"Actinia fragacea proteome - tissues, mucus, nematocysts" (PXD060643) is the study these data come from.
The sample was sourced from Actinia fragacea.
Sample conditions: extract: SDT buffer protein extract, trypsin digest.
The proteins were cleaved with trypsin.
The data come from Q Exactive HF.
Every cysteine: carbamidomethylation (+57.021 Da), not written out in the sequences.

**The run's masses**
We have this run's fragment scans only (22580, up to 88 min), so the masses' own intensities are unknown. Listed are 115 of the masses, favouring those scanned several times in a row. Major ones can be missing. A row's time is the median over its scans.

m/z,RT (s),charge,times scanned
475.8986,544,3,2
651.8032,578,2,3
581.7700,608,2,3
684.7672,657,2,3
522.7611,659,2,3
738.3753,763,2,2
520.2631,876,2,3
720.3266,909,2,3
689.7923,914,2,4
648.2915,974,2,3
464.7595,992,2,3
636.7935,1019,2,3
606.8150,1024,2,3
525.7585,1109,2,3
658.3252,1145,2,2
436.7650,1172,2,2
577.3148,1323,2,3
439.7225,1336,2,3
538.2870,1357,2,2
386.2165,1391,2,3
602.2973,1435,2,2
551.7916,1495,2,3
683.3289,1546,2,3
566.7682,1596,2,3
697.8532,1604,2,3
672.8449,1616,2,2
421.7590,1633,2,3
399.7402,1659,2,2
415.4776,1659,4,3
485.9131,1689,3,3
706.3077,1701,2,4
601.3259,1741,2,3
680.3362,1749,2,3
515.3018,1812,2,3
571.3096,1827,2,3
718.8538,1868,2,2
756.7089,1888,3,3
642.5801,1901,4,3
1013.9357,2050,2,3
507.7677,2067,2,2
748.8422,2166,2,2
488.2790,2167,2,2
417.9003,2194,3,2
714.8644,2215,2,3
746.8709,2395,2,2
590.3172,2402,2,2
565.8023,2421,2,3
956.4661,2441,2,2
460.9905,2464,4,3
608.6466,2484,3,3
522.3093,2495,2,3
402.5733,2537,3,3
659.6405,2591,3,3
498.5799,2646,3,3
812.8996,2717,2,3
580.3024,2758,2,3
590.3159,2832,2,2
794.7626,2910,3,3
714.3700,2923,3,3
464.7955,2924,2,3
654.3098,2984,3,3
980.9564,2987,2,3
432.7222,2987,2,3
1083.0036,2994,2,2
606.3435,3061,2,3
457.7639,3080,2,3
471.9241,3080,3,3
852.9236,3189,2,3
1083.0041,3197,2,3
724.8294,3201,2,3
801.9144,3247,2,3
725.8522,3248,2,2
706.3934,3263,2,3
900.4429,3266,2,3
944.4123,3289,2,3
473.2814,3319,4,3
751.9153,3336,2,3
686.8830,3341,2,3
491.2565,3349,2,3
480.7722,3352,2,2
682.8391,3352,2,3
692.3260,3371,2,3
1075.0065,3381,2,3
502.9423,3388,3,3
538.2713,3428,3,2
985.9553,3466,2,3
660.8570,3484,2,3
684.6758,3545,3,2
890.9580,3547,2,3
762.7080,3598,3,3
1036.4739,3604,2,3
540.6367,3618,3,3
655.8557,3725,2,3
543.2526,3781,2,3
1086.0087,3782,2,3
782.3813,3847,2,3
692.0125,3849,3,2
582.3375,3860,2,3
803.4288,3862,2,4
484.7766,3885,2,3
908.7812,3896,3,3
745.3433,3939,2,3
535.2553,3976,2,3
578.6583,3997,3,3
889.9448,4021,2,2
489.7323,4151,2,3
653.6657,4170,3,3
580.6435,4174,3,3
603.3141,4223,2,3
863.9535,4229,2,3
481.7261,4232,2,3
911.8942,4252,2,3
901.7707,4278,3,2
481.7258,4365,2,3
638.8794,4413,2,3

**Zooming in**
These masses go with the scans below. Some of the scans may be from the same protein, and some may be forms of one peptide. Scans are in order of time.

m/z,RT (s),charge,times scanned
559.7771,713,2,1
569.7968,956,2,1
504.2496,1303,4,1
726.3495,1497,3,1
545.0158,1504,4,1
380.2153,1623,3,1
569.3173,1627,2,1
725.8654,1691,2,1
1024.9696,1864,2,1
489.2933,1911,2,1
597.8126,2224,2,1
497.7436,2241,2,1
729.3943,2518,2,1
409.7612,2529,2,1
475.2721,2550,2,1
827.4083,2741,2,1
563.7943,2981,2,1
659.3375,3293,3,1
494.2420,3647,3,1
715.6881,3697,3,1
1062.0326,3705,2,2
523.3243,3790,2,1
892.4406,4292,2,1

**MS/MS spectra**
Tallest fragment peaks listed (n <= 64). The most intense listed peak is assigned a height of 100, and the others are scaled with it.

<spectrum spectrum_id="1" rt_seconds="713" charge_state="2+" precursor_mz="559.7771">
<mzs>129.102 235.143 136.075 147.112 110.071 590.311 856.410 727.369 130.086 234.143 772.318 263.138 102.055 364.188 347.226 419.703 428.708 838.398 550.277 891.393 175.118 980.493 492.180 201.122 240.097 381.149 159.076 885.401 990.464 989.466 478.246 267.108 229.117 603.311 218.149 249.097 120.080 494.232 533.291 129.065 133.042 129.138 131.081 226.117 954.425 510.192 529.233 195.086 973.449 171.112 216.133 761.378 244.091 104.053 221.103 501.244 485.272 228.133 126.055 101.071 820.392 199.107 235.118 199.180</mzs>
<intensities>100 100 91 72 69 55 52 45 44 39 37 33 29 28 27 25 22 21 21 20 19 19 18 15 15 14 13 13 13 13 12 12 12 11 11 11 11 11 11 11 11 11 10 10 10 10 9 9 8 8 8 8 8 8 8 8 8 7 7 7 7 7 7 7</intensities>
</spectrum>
Peak annotations: y1 = 147.11; y2 = 234.14; y3 = 347.23; y5 = 533.29; y6 = 590.31; y7 = 727.37; y7²⁺ = 364.19; y8 = 856.41; y8²⁺ = 428.71; y9²⁺ = 478.25; b2 = 263.14; b4 = 529.23; b7 = 772.32; b8 = 885.40; y1-H2O = 129.10; y1-NH3 = 130.09; y2-H2O = 216.13; y8-H2O = 838.40; y8-H2O²⁺ = 419.70; b9-H2O = 954.43; a2 = 235.14; a4 = 501.24; internal GA-CO = 101.07; internal GA = 129.07; internal HG = 195.09; internal LS = 201.12; internal VE = 229.12; internal GAD = 244.09; internal EH-H2O = 249.10; internal EH = 267.11; internal HGAD = 381.15; imm. E = 102.06; imm. H = 110.07; imm. Y = 136.08
Ranked matches:
1) YVEHGADLSK (near certain)
From: a variant or close relative of 50 kDa hatching enzyme-like (LOC116289245, A0A6P8H6G9, Actinia tenebrosa)

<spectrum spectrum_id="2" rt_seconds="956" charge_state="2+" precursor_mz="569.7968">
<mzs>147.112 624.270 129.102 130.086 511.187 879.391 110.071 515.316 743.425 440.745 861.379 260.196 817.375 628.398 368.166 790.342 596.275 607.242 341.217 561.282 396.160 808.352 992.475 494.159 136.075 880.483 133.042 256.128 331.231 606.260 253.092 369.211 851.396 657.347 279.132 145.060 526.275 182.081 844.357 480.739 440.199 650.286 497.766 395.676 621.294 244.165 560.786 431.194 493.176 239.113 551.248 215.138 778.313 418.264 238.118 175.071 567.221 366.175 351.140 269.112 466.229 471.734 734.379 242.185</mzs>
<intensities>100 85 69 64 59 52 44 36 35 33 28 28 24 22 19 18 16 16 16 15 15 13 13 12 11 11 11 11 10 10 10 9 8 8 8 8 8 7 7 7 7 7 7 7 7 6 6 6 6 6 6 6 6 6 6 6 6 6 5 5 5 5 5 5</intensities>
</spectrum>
Peak annotations: y1 = 147.11; y2 = 260.20; y3 = 331.23; y4 = 418.26; y5 = 515.32; y6 = 628.40; y7 = 743.43; y8 = 880.48; y8²⁺ = 440.75; y9²⁺ = 497.77; y10²⁺ = 526.28; b2 = 145.06; b4 = 396.16; b5 = 511.19; b6 = 624.27; b8 = 808.35; b9 = 879.39; b9²⁺ = 440.20; b10 = 992.48; y1-H2O = 129.10; y1-NH3 = 130.09; y2-H2O = 242.19; b5-H2O = 493.18; b5-NH3 = 494.16; b6-H2O = 606.26; b6-NH3 = 607.24; b8-H2O = 790.34; b8-H2O²⁺ = 395.68; b9-H2O = 861.38; b9-H2O²⁺ = 431.19; a4 = 368.17; a6 = 596.28; a9 = 851.40; precursor-H2O²⁺ = 560.79; precursor-NH3²⁺ = 561.28; internal PSA-H2O = 238.12; internal HD = 253.09; internal PSA = 256.13; internal HDL = 366.18; internal LPSA = 369.21; imm. H = 110.07
Ranked matches:
1) SGNHDLPSAIK (near certain)
From: 50 kDa hatching enzyme-like (LOC116289245, A0A6P8H6G9, Actinia tenebrosa)

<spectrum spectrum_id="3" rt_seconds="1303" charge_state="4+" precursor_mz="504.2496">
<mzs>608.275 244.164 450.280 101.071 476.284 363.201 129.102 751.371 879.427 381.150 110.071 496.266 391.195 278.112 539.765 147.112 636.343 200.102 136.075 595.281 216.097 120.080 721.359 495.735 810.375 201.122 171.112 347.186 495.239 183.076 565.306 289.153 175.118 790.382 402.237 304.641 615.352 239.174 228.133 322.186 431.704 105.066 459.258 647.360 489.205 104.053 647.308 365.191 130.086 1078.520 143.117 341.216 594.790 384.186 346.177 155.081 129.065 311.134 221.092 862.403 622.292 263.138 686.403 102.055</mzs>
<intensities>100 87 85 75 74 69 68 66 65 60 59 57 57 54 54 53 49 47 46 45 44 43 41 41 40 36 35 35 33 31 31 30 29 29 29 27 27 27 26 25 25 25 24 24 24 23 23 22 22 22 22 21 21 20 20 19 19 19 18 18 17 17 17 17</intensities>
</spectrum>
Peak annotations: y1 = 147.11; y3 = 450.28; y4 = 565.31; y5 = 636.34; y6 = 751.37; y7 = 879.43; y9 = 1078.52; y9²⁺ = 539.77; y11²⁺ = 647.31; b2 = 228.13; b3 = 365.19; b6 = 608.28; b6²⁺ = 304.64; b7 = 721.36; y1-H2O = 129.10; y1-NH3 = 130.09; y7-NH3 = 862.40; y7-NH3²⁺ = 431.70; y10-H2O²⁺ = 594.79; y10-NH3²⁺ = 595.28; b8-H2O = 790.38; b10-H2O²⁺ = 495.24; b10-NH3²⁺ = 495.74; internal GA = 129.07; internal QA = 200.10; internal LS = 201.12; internal SQ = 216.10; internal HGAD = 381.15; imm. Q = 101.07; imm. H = 110.07; imm. F = 120.08
Ranked matches:
1) VQHGADLSQAQQDADFRK (near certain)
From: 50 kDa hatching enzyme-like (LOC116289245, A0A6P8H6G9, Actinia tenebrosa)

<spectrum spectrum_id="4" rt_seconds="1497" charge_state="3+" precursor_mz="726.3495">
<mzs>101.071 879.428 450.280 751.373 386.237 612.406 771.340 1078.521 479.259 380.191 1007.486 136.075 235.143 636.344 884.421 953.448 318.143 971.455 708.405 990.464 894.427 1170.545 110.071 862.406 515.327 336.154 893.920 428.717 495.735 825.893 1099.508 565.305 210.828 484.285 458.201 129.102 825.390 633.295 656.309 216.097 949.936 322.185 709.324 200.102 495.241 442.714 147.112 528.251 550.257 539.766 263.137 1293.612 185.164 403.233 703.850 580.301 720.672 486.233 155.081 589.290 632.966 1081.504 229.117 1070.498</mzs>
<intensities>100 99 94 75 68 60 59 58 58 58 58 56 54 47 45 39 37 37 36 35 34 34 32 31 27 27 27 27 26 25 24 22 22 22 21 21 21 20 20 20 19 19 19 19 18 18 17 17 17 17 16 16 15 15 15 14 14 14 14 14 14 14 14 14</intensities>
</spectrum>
Relative to scan 3, this peptide measures about 163.06 Da heavier. Shared peaks include that scan's y1, y3, y4, y5, y6, y7, y9 and y9²⁺. Moved by the same mass: that scan's b3 to 528.25 (b4 here), b6 to 771.34 (b7 here), b7 to 884.42 (b8 here).
Peak annotations: y1 = 147.11; y3 = 450.28; y4 = 565.31; y5 = 636.34; y6 = 751.37; y7 = 879.43; y8 = 1007.49; y9 = 1078.52; y9²⁺ = 539.77; y11 = 1293.61; y12²⁺ = 703.85; y15²⁺ = 825.39; y16²⁺ = 893.92; b2 = 263.14; b4 = 528.25; b6 = 656.31; b7 = 771.34; b8 = 884.42; b8²⁺ = 442.71; b9 = 971.46; b9²⁺ = 486.23; b10 = 1099.51; b10²⁺ = 550.26; b11 = 1170.55; y1-H2O = 129.10; y7-NH3 = 862.41; y8-NH3 = 990.46; y8-H2O²⁺ = 495.24; y8-NH3²⁺ = 495.74; b9-H2O = 953.45; b10-H2O = 1081.50; a2 = 235.14; precursor-NH3³⁺ = 720.67; internal QA = 200.10; internal SQ = 216.10; internal DL = 229.12; imm. Q = 101.07; imm. H = 110.07; imm. Y = 136.08; y15²⁺ M+1 = 825.89; y16²⁺ M+1 = 894.43
Ranked matches:
1) YVQHGADLSQAQQDADFRK (near certain)
From: 50 kDa hatching enzyme-like (LOC116289245, A0A6P8H6G9, Actinia tenebrosa)

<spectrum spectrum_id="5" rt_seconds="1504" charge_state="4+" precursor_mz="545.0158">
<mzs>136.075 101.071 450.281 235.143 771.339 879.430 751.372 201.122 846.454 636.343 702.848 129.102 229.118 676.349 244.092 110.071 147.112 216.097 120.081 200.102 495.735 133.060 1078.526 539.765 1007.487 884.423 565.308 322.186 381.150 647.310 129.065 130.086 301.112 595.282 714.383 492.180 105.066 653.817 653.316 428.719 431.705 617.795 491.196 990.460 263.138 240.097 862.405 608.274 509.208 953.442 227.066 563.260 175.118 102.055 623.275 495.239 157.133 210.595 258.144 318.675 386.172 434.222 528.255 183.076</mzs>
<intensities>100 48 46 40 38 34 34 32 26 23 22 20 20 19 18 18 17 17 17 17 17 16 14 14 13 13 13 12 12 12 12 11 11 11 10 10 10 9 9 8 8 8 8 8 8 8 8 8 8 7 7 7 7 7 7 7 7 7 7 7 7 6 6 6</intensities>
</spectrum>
The same neutral mass as scan 4, in a different charge state and at about the same time. The peaks in common include that scan's y3, y4, y5, y6, y7, y8, y9 and y9²⁺.
Peak annotations: y1 = 147.11; y3 = 450.28; y4 = 565.31; y5 = 636.34; y5²⁺ = 318.68; y6 = 751.37; y7 = 879.43; y8 = 1007.49; y9 = 1078.53; y9²⁺ = 539.77; y11²⁺ = 647.31; b2 = 263.14; b4 = 528.26; b7 = 771.34; b7²⁺ = 386.17; b8 = 884.42; y1-H2O = 129.10; y1-NH3 = 130.09; y7-NH3 = 862.41; y7-NH3²⁺ = 431.71; y8-NH3 = 990.46; y8-H2O²⁺ = 495.24; y8-NH3²⁺ = 495.74; y10-NH3²⁺ = 595.28; b9-H2O = 953.44; a2 = 235.14; internal GA = 129.07; internal QA = 200.10; internal LS = 201.12; internal SQ = 216.10; internal DL = 229.12; internal QD = 244.09; internal HGAD = 381.15; imm. Q = 101.07; imm. H = 110.07; imm. F = 120.08; imm. Y = 136.08
Ranked matches:
1) YVQHGADLSQAQQDADFRK (near certain)
From: 50 kDa hatching enzyme-like (LOC116289245, A0A6P8H6G9, Actinia tenebrosa)

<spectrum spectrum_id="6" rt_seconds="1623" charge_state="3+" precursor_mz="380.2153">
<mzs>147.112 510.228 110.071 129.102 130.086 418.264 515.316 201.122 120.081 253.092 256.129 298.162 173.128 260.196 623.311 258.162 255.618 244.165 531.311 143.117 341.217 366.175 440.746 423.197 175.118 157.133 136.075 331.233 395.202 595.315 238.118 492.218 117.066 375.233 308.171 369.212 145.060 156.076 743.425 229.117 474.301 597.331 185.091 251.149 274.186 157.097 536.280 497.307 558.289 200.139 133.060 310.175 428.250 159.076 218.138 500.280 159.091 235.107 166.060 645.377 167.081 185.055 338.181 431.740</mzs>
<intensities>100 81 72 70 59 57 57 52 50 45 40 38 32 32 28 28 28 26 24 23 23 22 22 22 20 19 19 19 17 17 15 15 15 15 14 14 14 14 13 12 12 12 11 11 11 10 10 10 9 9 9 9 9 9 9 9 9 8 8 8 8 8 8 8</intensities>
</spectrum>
Peak annotations: y1 = 147.11; y2 = 260.20; y3 = 331.23; y4 = 418.26; y5 = 515.32; y5²⁺ = 258.16; y7 = 743.43; y8²⁺ = 440.75; b2 = 145.06; b4 = 395.20; b5 = 510.23; b5²⁺ = 255.62; b6 = 623.31; y1-H2O = 129.10; y1-NH3 = 130.09; y4-NH3²⁺ = 201.12; y5-H2O = 497.31; y8-H2O²⁺ = 431.74; b5-H2O = 492.22; a2 = 117.07; a6 = 595.32; internal PS-CO = 157.10; internal SA = 159.08; internal PS-H2O = 167.08; internal PS = 185.09; internal DL = 229.12; internal PSA-H2O = 238.12; internal IH = 251.15; internal HD = 253.09; internal PSA = 256.13; internal GIH = 308.17; internal IHD = 366.18; internal LPSA = 369.21; internal GIHD = 423.20; imm. H = 110.07
Ranked matches:
1) SGIHDLPSAIK isolated at M+1 (near certain)
From: a variant or close relative of 50 kDa hatching enzyme-like (LOC116289245, A0A6P8H6G9, Actinia tenebrosa)

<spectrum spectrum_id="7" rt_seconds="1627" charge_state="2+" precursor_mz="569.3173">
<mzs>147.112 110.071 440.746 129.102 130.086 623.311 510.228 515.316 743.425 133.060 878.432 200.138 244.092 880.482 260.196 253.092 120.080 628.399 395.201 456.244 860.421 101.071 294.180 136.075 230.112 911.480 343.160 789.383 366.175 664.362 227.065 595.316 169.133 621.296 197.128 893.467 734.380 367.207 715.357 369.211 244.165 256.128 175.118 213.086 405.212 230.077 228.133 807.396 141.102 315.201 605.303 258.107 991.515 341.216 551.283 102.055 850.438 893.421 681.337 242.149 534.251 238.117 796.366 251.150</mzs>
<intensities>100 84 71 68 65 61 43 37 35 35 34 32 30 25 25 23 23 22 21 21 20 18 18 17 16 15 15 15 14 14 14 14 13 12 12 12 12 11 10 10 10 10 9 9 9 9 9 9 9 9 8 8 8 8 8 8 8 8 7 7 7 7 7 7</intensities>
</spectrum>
Peak annotations: y1 = 147.11; y2 = 260.20; y5 = 515.32; y6 = 628.40; y7 = 743.43; y8 = 880.48; y8²⁺ = 440.75; b4 = 395.20; b5 = 510.23; b6 = 623.31; b8 = 807.40; b9 = 878.43; b10 = 991.52; y1-H2O = 129.10; y1-NH3 = 130.09; b6-H2O = 605.30; b8-H2O = 789.38; b9-H2O = 860.42; a4 = 367.21; a6 = 595.32; a9 = 850.44; internal PSA-H2O = 238.12; internal IH = 251.15; internal HD = 253.09; internal PSA = 256.13; internal IHD = 366.18; internal LPSA = 369.21; imm. H = 110.07
Ranked matches:
1) SGIHDLPSAIK (near certain)
From: a variant or close relative of 50 kDa hatching enzyme-like (LOC116289245, A0A6P8H6G9, Actinia tenebrosa)

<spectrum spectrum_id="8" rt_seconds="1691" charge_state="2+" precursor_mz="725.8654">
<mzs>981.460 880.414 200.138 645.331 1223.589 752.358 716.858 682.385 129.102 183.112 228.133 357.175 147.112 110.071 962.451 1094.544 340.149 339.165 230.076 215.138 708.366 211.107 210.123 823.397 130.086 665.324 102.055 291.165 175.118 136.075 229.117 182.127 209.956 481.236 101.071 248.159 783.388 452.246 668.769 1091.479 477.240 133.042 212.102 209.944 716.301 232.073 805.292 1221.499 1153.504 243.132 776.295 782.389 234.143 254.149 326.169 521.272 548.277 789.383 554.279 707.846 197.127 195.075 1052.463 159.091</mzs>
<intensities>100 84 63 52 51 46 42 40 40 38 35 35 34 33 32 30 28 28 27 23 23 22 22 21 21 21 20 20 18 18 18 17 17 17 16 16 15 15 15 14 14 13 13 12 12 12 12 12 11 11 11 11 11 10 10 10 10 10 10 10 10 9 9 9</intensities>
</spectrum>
Peak annotations: y1 = 147.11; y2 = 248.16; y4 = 521.27; y6 = 665.32; y7 = 752.36; y8 = 823.40; y9 = 880.41; y10 = 981.46; y11 = 1094.54; y12 = 1223.59; b2 = 228.13; b3 = 357.18; y1-H2O = 129.10; y1-NH3 = 130.09; b2-H2O = 210.12; b2-NH3 = 211.11; b3-H2O = 339.17; b3-NH3 = 340.15; b4-H2O = 452.25; b5-NH3 = 554.28; a1 = 101.07; a2 = 200.14; precursor-H2O²⁺ = 716.86; internal LT-H2O = 197.13; internal LT = 215.14; internal VE = 229.12; internal EL = 243.13; imm. E = 102.06; imm. C(cam) = 133.04
Ranked matches:
1) QVELTGASGSCITK (near certain)
From: Integrin alpha-9-like isoform X1 (LOC116307695, A0A6P8J1S0, Actinia tenebrosa)

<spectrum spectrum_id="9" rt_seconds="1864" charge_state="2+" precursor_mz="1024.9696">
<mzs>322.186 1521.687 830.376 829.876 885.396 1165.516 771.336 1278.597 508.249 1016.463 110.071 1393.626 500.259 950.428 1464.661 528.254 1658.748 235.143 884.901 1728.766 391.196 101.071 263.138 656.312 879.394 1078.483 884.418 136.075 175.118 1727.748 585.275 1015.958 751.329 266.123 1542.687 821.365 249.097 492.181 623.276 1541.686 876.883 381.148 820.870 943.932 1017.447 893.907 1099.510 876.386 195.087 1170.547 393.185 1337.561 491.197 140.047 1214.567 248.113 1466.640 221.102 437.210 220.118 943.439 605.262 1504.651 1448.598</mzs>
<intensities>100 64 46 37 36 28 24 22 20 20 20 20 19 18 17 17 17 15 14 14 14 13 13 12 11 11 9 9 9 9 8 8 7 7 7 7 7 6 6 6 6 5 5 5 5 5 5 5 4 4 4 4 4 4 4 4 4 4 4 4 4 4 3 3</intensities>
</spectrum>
Relative to scan 4, this peptide measures about 128.10 Da lighter. Shared peaks include scan 4's b2, b4, b6, b7, b8, b10 and b11. Shifted by that mass: scan 4's y3 to 322.19 (y2 here), y4 to 437.21 (y3 here), y5 to 508.25 (y4 here), y6 to 623.28 (y5 here), y7 to 751.33 (y6 here).
Peak annotations: y1 = 175.12; y2 = 322.19; y3 = 437.21; y4 = 508.25; y5 = 623.28; y6 = 751.33; y7 = 879.39; y8 = 950.43; y9 = 1078.48; y10 = 1165.52; y11 = 1278.60; y12 = 1393.63; y13 = 1464.66; y14 = 1521.69; y15 = 1658.75; y15²⁺ = 829.88; y16²⁺ = 893.91; y17²⁺ = 943.44; b2 = 263.14; b3 = 391.20; b4 = 528.25; b5 = 585.28; b6 = 656.31; b7 = 771.34; b8 = 884.42; b10 = 1099.51; b11 = 1170.55; b14 = 1541.69; b16 = 1727.75; y5-H2O = 605.26; y14-NH3 = 1504.65; y15-H2O²⁺ = 820.87; y15-NH3²⁺ = 821.37; y16-H2O²⁺ = 884.90; y16-NH3²⁺ = 885.40; a2 = 235.14; a4 = 500.26; precursor-H2O²⁺ = 1015.96; precursor-NH3²⁺ = 1016.46; internal HG = 195.09; internal QH = 266.12; internal HGAD = 381.15; imm. Q = 101.07; imm. H = 110.07; imm. Y = 136.08; y15²⁺ M+1 = 830.38; b14 M+1 = 1542.69; b16 M+1 = 1728.77
Ranked matches:
1) YVQHGADLSQAQQDADFR (near certain)
From: 50 kDa hatching enzyme-like (LOC116289245, A0A6P8H6G9, Actinia tenebrosa)

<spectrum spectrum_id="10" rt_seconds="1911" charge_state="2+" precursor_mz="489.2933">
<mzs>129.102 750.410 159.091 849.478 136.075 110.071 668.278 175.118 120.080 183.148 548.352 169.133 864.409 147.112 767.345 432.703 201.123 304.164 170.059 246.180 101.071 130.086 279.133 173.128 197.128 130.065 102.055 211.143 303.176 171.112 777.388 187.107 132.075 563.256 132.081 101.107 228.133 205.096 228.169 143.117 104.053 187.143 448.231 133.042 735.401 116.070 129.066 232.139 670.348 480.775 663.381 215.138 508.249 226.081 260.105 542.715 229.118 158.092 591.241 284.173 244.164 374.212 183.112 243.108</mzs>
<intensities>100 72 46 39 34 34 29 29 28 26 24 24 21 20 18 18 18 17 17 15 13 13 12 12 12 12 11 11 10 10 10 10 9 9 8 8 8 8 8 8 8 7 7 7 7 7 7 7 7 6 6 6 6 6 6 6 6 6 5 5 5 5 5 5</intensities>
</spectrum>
Peak annotations: y1 = 175.12; y4 = 548.35; y5 = 663.38; y6 = 750.41; y7 = 849.48; b2 = 228.17; y1-NH3 = 158.09; b2-NH3 = 211.14; a1 = 101.11; precursor-NH3²⁺ = 480.78; imm. F = 120.08
Ranked matches:
1) KVSDFLIR (near certain)
From: Uncharacterized protein LOC116297746 (LOC116297746, A0A6P8I265, Actinia tenebrosa)

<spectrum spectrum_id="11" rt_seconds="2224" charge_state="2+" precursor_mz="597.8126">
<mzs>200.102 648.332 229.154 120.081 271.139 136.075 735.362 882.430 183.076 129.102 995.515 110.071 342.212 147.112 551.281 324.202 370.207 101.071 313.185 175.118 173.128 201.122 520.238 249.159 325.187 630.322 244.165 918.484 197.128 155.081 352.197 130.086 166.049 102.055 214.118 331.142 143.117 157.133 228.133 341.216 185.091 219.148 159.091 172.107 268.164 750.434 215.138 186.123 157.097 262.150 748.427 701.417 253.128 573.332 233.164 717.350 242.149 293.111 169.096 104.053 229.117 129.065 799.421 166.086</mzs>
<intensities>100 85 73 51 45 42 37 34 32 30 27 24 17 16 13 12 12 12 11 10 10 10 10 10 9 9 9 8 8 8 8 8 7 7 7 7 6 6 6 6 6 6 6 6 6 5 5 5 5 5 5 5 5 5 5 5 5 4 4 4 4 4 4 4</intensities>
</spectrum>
Peak annotations: y1 = 147.11; y5 = 551.28; y6 = 648.33; y7 = 735.36; y8 = 882.43; y9 = 995.52; b2 = 200.10; b3 = 313.19; y1-H2O = 129.10; y1-NH3 = 130.09; y6-H2O = 630.32; y7-H2O = 717.35; b2-NH3 = 183.08; a2 = 172.11; internal SP-CO = 157.10; internal SP = 185.09; internal QI = 242.15; imm. Q = 101.07; imm. F = 120.08; imm. Y = 136.08
Ranked matches:
1) AQIFSPPSGYK (near certain)
From: Integrin alpha-9-like isoform X1 (LOC116307695, A0A6P8J1S0, Actinia tenebrosa)

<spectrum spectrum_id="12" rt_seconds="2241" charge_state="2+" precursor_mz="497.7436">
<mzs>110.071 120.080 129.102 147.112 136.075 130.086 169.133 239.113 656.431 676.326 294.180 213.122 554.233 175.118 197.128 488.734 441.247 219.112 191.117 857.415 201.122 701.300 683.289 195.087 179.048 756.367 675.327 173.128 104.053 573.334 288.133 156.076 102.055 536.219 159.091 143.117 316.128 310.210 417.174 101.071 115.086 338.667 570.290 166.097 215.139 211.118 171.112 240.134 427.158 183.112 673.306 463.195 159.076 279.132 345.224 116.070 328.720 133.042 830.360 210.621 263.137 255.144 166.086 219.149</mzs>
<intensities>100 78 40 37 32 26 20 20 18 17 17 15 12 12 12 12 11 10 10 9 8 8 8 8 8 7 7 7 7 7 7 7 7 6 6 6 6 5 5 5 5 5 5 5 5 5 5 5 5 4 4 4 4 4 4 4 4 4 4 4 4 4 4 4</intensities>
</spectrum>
Peak annotations: y1 = 147.11; y2 = 294.18; y3 = 441.25; y4 = 570.29; y5 = 756.37; y6 = 857.42; b2 = 239.11; b4 = 554.23; b5 = 701.30; y1-H2O = 129.10; y1-NH3 = 130.09; b4-H2O = 536.22; b5-H2O = 683.29; b6-H2O = 830.36; a2 = 211.12; a5 = 673.31; precursor-H2O²⁺ = 488.73; internal TW = 288.13; internal WE = 316.13; internal TWE = 417.17; internal WEF = 463.20; imm. E = 102.06; imm. H = 110.07; imm. F = 120.08; imm. W = 159.09
Ranked matches:
1) HTWEFFK (near certain)
From: Uncharacterized protein LOC116297746 (LOC116297746, A0A6P8I265, Actinia tenebrosa)

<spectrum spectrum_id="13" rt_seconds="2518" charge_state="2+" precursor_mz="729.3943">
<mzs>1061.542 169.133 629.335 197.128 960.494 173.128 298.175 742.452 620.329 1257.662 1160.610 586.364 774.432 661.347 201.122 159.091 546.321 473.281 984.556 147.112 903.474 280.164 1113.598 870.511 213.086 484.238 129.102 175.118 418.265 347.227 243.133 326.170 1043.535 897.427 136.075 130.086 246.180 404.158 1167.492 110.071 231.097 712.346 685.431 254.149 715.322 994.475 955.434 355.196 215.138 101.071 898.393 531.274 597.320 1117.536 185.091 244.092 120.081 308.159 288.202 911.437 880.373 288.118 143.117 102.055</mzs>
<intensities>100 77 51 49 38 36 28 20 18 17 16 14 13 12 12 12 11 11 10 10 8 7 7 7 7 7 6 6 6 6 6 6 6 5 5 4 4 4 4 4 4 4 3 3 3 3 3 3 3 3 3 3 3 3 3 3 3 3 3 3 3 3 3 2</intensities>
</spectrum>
Peak annotations: y1 = 147.11; y2 = 246.18; y3 = 347.23; y4 = 418.27; y5 = 546.32; y6 = 661.35; y7 = 774.43; y8 = 903.47; y9 = 960.49; y10 = 1061.54; y10²⁺ = 531.27; y11 = 1160.61; y12 = 1257.66; y12²⁺ = 629.34; b2 = 201.12; b3 = 298.18; y1-H2O = 129.10; y1-NH3 = 130.09; y10-H2O = 1043.54; y12-H2O²⁺ = 620.33; b3-H2O = 280.16; a2 = 173.13; internal PV-CO = 169.13; internal PV = 197.13; internal EL-CO = 215.14; internal EL = 243.13; internal DQ = 244.09; internal TGE = 288.12; internal PVTG = 355.20; internal PVTGE = 484.24; internal PVTGEL = 597.32; imm. Q = 101.07; imm. E = 102.06
Ranked matches:
1) SLPVTGELDQATVK (near certain)
From: 50 kDa hatching enzyme-like (LOC116289245, A0A6P8H6G9, Actinia tenebrosa)

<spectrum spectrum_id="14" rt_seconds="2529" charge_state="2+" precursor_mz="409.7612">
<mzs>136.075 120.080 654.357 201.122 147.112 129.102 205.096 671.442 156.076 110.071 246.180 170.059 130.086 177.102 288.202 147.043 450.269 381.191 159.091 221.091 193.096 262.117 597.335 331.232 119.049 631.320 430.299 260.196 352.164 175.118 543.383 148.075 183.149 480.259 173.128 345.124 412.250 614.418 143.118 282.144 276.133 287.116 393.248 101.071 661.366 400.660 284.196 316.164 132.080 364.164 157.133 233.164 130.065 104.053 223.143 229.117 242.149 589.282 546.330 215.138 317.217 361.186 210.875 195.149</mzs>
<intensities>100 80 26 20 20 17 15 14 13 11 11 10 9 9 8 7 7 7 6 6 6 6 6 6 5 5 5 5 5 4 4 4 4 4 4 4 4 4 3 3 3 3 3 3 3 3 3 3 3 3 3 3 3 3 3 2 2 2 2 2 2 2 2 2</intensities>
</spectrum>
Peak annotations: y1 = 147.11; y2 = 260.20; y3 = 331.23; y4 = 430.30; y5 = 543.38; y6 = 614.42; y7 = 671.44; b2 = 205.10; b3 = 276.13; y1-H2O = 129.10; y1-NH3 = 130.09; a2 = 177.10; internal GAI = 242.15; internal AIV = 284.20; imm. F = 120.08
Ranked matches:
1) FGAIVALK (very likely)

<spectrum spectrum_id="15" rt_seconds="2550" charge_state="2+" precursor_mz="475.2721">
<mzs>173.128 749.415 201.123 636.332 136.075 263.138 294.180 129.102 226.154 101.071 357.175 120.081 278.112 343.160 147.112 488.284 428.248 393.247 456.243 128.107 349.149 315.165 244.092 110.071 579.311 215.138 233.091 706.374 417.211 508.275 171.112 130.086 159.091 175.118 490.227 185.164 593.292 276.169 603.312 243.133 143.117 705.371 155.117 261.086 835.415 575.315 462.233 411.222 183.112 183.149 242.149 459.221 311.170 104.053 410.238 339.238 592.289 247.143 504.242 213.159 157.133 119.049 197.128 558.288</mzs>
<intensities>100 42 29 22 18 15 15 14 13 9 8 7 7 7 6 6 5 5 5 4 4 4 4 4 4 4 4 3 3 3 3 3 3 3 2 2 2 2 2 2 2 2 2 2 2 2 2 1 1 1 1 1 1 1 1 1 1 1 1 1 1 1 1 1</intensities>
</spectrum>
Peak annotations: y1 = 147.11; y2 = 294.18; y3 = 393.25; y4 = 508.28; y5 = 579.31; y6 = 636.33; y7 = 749.42; b2 = 201.12; y1-H2O = 129.10; y1-NH3 = 130.09; y2-H2O = 276.17; b2-H2O = 183.11; a2 = 173.13; internal LG-CO = 143.12; internal LG = 171.11; internal VL-CO = 185.16; internal VL = 213.16; internal LGA = 242.15; internal GAD = 244.09; internal VF = 247.14; internal GADV = 343.16; internal LGAD = 357.18; imm. F = 120.08
Ranked matches:
1) TVLGADVFK (near certain)
From: Uncharacterized protein LOC116297746 (LOC116297746, A0A6P8I265, Actinia tenebrosa)

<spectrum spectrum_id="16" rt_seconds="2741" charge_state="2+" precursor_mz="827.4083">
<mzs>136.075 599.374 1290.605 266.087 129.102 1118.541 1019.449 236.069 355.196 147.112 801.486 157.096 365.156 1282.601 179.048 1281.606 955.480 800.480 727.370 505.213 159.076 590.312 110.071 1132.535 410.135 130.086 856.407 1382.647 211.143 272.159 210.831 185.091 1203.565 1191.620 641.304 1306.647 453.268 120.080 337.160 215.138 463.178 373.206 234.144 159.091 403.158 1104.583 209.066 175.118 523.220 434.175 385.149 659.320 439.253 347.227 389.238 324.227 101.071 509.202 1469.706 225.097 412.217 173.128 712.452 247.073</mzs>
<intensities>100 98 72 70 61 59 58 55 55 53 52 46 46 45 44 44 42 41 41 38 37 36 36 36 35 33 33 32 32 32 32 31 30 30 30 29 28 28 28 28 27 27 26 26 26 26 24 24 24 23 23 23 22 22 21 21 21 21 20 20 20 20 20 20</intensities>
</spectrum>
Compared with scan 1, this peptide measures about 535.26 Da heavier. The peaks in common include scan 1's y1, y2, y3, y6, y7 and y8.
Peak annotations: y1 = 147.11; y2 = 234.14; y3 = 347.23; y6 = 590.31; y7 = 727.37; y8 = 856.41; y9 = 955.48; y10 = 1118.54; y11 = 1281.61; y11²⁺ = 641.30; y12 = 1382.65; b2 = 159.08; b3 = 272.16; b4 = 373.21; y1-H2O = 129.10; y1-NH3 = 130.09; b4-H2O = 355.20; imm. H = 110.07; imm. Y = 136.08; y11 M+1 = 1282.60
Ranked matches:
1) SALTYYVEHGADLSK (near certain)
From: a variant or close relative of 50 kDa hatching enzyme-like (LOC116289245, A0A6P8H6G9, Actinia tenebrosa)

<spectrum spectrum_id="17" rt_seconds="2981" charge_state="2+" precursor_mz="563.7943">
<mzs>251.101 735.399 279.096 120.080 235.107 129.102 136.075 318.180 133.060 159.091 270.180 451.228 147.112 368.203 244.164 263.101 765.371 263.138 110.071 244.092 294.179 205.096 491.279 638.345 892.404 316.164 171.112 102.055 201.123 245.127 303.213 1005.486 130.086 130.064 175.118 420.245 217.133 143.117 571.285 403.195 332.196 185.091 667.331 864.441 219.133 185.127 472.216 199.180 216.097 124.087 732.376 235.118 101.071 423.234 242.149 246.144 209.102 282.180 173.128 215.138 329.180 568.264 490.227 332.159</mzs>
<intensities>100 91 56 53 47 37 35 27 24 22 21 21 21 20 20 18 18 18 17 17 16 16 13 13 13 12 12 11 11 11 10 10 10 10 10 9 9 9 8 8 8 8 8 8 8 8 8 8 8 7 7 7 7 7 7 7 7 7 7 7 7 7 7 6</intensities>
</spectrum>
Peak annotations: y1 = 147.11; y4 = 420.25; y5 = 491.28; y5²⁺ = 246.14; y6 = 638.35; y7 = 735.40; y7²⁺ = 368.20; b2 = 279.10; y1-H2O = 129.10; y1-NH3 = 130.09; a2 = 251.10; internal PFA = 316.16; internal PFAS = 403.20; internal PFASS = 490.23; imm. F = 120.08; imm. Y = 136.08
Ranked matches:
1) DYIPFASSVK (near certain)
From: Uncharacterized protein LOC116297746 (LOC116297746, A0A6P8I265, Actinia tenebrosa)

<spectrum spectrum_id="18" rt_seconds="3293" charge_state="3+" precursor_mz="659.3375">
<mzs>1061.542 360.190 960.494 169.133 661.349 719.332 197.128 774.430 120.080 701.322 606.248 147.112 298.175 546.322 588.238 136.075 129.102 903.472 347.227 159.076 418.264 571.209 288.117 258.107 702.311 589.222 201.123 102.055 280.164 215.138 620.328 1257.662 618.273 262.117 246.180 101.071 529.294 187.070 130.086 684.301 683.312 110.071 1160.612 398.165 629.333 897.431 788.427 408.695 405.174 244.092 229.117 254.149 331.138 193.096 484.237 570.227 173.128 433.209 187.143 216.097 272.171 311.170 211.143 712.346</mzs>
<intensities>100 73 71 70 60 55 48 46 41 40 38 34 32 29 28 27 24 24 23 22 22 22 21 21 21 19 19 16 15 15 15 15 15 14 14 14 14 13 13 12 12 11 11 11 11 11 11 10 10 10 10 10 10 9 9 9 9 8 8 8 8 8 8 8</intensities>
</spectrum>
Compared with scan 13, the neutral mass is about 518.22 Da heavier. Recurring here: scan 13's y6, y7, y8, y9, y10, y11, y12 and y12²⁺. Shifted by that mass: scan 13's b2 to 719.33 (b6 here).
Peak annotations: y1 = 147.11; y2 = 246.18; y3 = 347.23; y4 = 418.26; y5 = 546.32; y6 = 661.35; y7 = 774.43; y8 = 903.47; y9 = 960.49; y10 = 1061.54; y11 = 1160.61; y12 = 1257.66; y12²⁺ = 629.33; b2 = 258.11; b3 = 405.17; b5 = 606.25; b6 = 719.33; y1-H2O = 129.10; y1-NH3 = 130.09; y4-NH3²⁺ = 201.12; y5-NH3 = 529.29; y12-H2O²⁺ = 620.33; b5-H2O = 588.24; b5-NH3 = 589.22; b6-H2O = 701.32; b6-NH3 = 702.31; a1 = 101.07; internal TG = 159.08; internal PV-CO = 169.13; internal GE = 187.07; internal PV = 197.13; internal LP = 211.14; internal DQ-CO = 216.10; internal LD = 229.12; internal DQ = 244.09; internal FN = 262.12; internal SLP-H2O = 280.16; internal TGE = 288.12; internal SLP = 298.18; internal PVTGE = 484.24; imm. E = 102.06; imm. F = 120.08
Ranked matches:
1) QEFNSLPVTGELDQATVK (near certain)
From: 50 kDa hatching enzyme-like (LOC116289245, A0A6P8H6G9, Actinia tenebrosa)

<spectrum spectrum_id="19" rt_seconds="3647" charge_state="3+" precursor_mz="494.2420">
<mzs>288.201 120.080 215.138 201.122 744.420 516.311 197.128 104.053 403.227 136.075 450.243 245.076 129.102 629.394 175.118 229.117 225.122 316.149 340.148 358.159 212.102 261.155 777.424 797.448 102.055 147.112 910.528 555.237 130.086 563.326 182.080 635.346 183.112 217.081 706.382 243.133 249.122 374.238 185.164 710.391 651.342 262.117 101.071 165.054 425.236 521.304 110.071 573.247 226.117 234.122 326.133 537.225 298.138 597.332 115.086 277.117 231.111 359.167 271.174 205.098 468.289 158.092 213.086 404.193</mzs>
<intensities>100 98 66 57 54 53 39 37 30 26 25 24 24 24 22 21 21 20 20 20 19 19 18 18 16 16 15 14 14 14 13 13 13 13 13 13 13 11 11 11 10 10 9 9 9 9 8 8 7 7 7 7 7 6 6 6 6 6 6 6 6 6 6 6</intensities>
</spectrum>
Peak annotations: y1 = 147.11; y2 = 261.16; y3 = 374.24; y4 = 521.30; y5 = 635.35; y6 = 706.38; y7 = 777.42; b2 = 245.08; b5 = 573.25; y1-H2O = 129.10; y1-NH3 = 130.09; b3-H2O = 326.13; b5-H2O = 555.24; a1 = 102.06; a2 = 217.08; a3 = 316.15; internal AANF = 404.19; imm. Q = 101.07; imm. M = 104.05; imm. F = 120.08
Ranked matches:
1) EDVQTMAANFLNK (near certain)
From: 50 kDa hatching enzyme-like (LOC116289245, A0A6P8H6G9, Actinia tenebrosa)

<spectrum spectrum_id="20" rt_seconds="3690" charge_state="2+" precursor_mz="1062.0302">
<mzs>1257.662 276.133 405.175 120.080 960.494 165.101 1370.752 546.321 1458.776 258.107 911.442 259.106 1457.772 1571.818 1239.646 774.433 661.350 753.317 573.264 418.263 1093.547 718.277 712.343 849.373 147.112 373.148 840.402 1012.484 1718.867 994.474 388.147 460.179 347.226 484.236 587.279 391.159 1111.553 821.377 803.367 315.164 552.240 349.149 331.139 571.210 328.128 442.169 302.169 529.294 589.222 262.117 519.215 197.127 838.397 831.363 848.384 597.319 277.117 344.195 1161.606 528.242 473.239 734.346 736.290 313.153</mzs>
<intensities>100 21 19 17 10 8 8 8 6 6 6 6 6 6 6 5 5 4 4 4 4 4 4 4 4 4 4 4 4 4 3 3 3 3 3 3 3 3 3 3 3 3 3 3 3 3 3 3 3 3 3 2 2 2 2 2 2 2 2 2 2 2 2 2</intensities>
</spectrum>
Against scan 18, this peptide measures about 147.06 Da heavier. Recurring here: that scan's y1, y3, y4, y5, y6, y7, y9 and y12. Shifted by that mass: that scan's b3 to 552.24 (b4 here), b5 to 753.32 (b6 here).
Peak annotations: y1 = 147.11; y3 = 347.23; y4 = 418.26; y5 = 546.32; y6 = 661.35; y7 = 774.43; y9 = 960.49; y12 = 1257.66; y13 = 1370.75; y14 = 1457.77; y15 = 1571.82; b2 = 276.13; b3 = 405.18; b4 = 552.24; b6 = 753.32; y5-NH3 = 529.29; y12-H2O = 1239.65; b2-NH3 = 259.11; b3-NH3 = 388.15; b6-NH3 = 736.29; b7-H2O = 848.38; b7-NH3 = 849.37; internal PV = 197.13; internal QE = 258.11; internal FN = 262.12; internal EF = 277.12; internal NSL = 315.16; internal FNS-H2O = 331.14; internal FNS = 349.15; internal EFN-H2O = 373.15; internal EFN = 391.16; internal PVTGE = 484.24; internal QEFN = 519.22; internal PVTGEL = 597.32; imm. F = 120.08; y14 M+1 = 1458.78
Ranked matches:
1) FQEFNSLPVTGELDQATVK (very likely)
From: 50 kDa hatching enzyme-like (LOC116289245, A0A6P8H6G9, Actinia tenebrosa)

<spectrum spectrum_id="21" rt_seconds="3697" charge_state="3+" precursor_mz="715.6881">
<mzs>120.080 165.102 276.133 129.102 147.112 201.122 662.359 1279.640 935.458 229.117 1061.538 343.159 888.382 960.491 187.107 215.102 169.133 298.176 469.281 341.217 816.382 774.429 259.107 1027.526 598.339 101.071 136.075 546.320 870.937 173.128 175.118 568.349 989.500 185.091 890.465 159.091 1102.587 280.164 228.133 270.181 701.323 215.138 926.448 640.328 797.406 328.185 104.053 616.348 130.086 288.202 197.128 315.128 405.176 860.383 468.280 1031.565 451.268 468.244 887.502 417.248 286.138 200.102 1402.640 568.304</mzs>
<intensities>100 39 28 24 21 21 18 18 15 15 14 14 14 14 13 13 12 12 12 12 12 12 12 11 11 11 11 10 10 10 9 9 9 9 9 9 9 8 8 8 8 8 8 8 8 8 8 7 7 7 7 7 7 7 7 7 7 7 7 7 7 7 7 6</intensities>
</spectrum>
Peak annotations: none made
Ranked matches: unknown

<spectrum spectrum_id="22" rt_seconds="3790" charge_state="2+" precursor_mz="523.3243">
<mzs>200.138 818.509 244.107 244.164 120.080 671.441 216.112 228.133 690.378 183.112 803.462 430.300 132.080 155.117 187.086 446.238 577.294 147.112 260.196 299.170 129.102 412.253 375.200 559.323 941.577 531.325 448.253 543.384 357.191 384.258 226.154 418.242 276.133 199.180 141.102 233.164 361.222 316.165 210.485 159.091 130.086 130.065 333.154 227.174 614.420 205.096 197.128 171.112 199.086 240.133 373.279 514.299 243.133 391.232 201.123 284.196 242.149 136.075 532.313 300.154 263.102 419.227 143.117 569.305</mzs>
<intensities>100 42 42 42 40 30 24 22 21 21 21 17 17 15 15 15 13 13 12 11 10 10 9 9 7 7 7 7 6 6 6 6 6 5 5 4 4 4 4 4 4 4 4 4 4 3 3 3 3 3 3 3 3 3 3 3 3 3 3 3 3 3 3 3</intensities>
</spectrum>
Peak annotations: y1 = 147.11; y2 = 260.20; y3 = 373.28; y4 = 430.30; y5 = 543.38; y6 = 614.42; y7 = 671.44; y8 = 818.51; b2 = 228.13; b3 = 375.20; y1-H2O = 129.10; y1-NH3 = 130.09; b3-H2O = 357.19; a2 = 200.14; internal IG-CO = 143.12; internal IG = 171.11; internal II-CO = 199.18; internal FG = 205.10; internal II = 227.17; internal GAI = 242.15; internal FGA = 276.13; internal IGI = 284.20; internal GAIG = 299.17; imm. F = 120.08
Ranked matches:
1) NLFGAIGIIK (near certain)
From: RNA-binding protein FUS-like isoform X1 (LOC116288841, A0A6P8H599, Actinia tenebrosa)

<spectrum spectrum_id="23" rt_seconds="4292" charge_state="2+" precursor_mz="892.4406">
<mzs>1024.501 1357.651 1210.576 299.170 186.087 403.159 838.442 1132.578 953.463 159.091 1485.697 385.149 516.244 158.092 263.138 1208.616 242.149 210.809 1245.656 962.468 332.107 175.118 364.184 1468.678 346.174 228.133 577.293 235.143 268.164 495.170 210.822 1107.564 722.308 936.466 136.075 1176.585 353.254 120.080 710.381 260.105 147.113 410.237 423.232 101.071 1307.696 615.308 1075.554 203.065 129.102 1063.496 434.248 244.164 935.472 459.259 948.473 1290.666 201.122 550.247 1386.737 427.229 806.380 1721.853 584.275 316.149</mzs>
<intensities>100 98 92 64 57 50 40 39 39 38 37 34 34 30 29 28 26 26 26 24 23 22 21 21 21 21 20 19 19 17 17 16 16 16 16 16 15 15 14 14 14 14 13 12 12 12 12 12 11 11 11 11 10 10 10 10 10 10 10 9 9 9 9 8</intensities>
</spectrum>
Peak annotations: y1 = 175.12; y3 = 423.23; y6 = 710.38; y7 = 838.44; y8 = 953.46; y9 = 1024.50; y10 = 1210.58; y11 = 1357.65; y12 = 1485.70; b2 = 186.09; b3 = 299.17; b4 = 427.23; y12-NH3 = 1468.68; a2 = 158.09; internal SL = 201.12; internal LQ = 242.15; imm. Q = 101.07; imm. F = 120.08; imm. W = 159.09
Ranked matches:
1) NALQFWADQSSLTFR (near certain)
From: a variant or close relative of 50 kDa hatching enzyme-like (LOC116289245, A0A6P8H6G9, Actinia tenebrosa)

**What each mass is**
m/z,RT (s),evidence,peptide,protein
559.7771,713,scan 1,YVEHGADLSK,a variant or close relative of 50 kDa hatching enzyme-like (A0A6P8H6G9)
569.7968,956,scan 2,SGNHDLPSAIK,50 kDa hatching enzyme-like (A0A6P8H6G9)
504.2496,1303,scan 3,VQHGADLSQAQQDADFRK,50 kDa hatching enzyme-like (A0A6P8H6G9)
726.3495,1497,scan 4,YVQHGADLSQAQQDADFRK,50 kDa hatching enzyme-like (A0A6P8H6G9)
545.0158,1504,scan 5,YVQHGADLSQAQQDADFRK,50 kDa hatching enzyme-like (A0A6P8H6G9)
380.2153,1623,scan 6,SGIHDLPSAIK isolated at M+1,a variant or close relative of 50 kDa hatching enzyme-like (A0A6P8H6G9)
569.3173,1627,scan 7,SGIHDLPSAIK,a variant or close relative of 50 kDa hatching enzyme-like (A0A6P8H6G9)
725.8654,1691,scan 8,QVELTGASGSCITK,Integrin alpha-9-like isoform X1 (A0A6P8J1S0)
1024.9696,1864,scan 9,YVQHGADLSQAQQDADFR,50 kDa hatching enzyme-like (A0A6P8H6G9)
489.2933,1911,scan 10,KVSDFLIR,Uncharacterized protein LOC116297746 (A0A6P8I265)
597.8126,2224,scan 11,AQIFSPPSGYK,Integrin alpha-9-like isoform X1 (A0A6P8J1S0)
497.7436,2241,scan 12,HTWEFFK,Uncharacterized protein LOC116297746 (A0A6P8I265)
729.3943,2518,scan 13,SLPVTGELDQATVK,50 kDa hatching enzyme-like (A0A6P8H6G9)
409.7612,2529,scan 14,FGAIVALK,-
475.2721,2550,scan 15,TVLGADVFK,Uncharacterized protein LOC116297746 (A0A6P8I265)
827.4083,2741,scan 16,SALTYYVEHGADLSK,a variant or close relative of 50 kDa hatching enzyme-like (A0A6P8H6G9)
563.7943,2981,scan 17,DYIPFASSVK,Uncharacterized protein LOC116297746 (A0A6P8I265)
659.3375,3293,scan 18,QEFNSLPVTGELDQATVK,50 kDa hatching enzyme-like (A0A6P8H6G9)
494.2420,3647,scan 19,EDVQTMAANFLNK,50 kDa hatching enzyme-like (A0A6P8H6G9)
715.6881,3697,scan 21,unknown,-
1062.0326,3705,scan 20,FQEFNSLPVTGELDQATVK,50 kDa hatching enzyme-like (A0A6P8H6G9)
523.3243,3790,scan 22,NLFGAIGIIK,RNA-binding protein FUS-like isoform X1 (A0A6P8H599)
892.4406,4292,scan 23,NALQFWADQSSLTFR,a variant or close relative of 50 kDa hatching enzyme-like (A0A6P8H6G9)

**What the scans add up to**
- Scans 1, 2, 3, 4, 5, 6, 7, 9, 13, 16, 18, 19, 20 and 23: 12 peptides of 50 kDa hatching enzyme-like (LOC116289245, A0A6P8H6G9, Actinia tenebrosa) or of its close relatives.
- Scans 8 and 11: 2 peptides of Integrin alpha-9-like isoform X1 (LOC116307695, A0A6P8J1S0, Actinia tenebrosa). These scans cover residues 28-38 and 848-861 of its 1033 residues.
- Scans 10, 12, 15 and 17: 4 peptides of Uncharacterized protein LOC116297746 (LOC116297746, A0A6P8I265, Actinia tenebrosa). These scans cover residues 423-431, 626-635, 803-809 and 884-891 of its 1896 residues.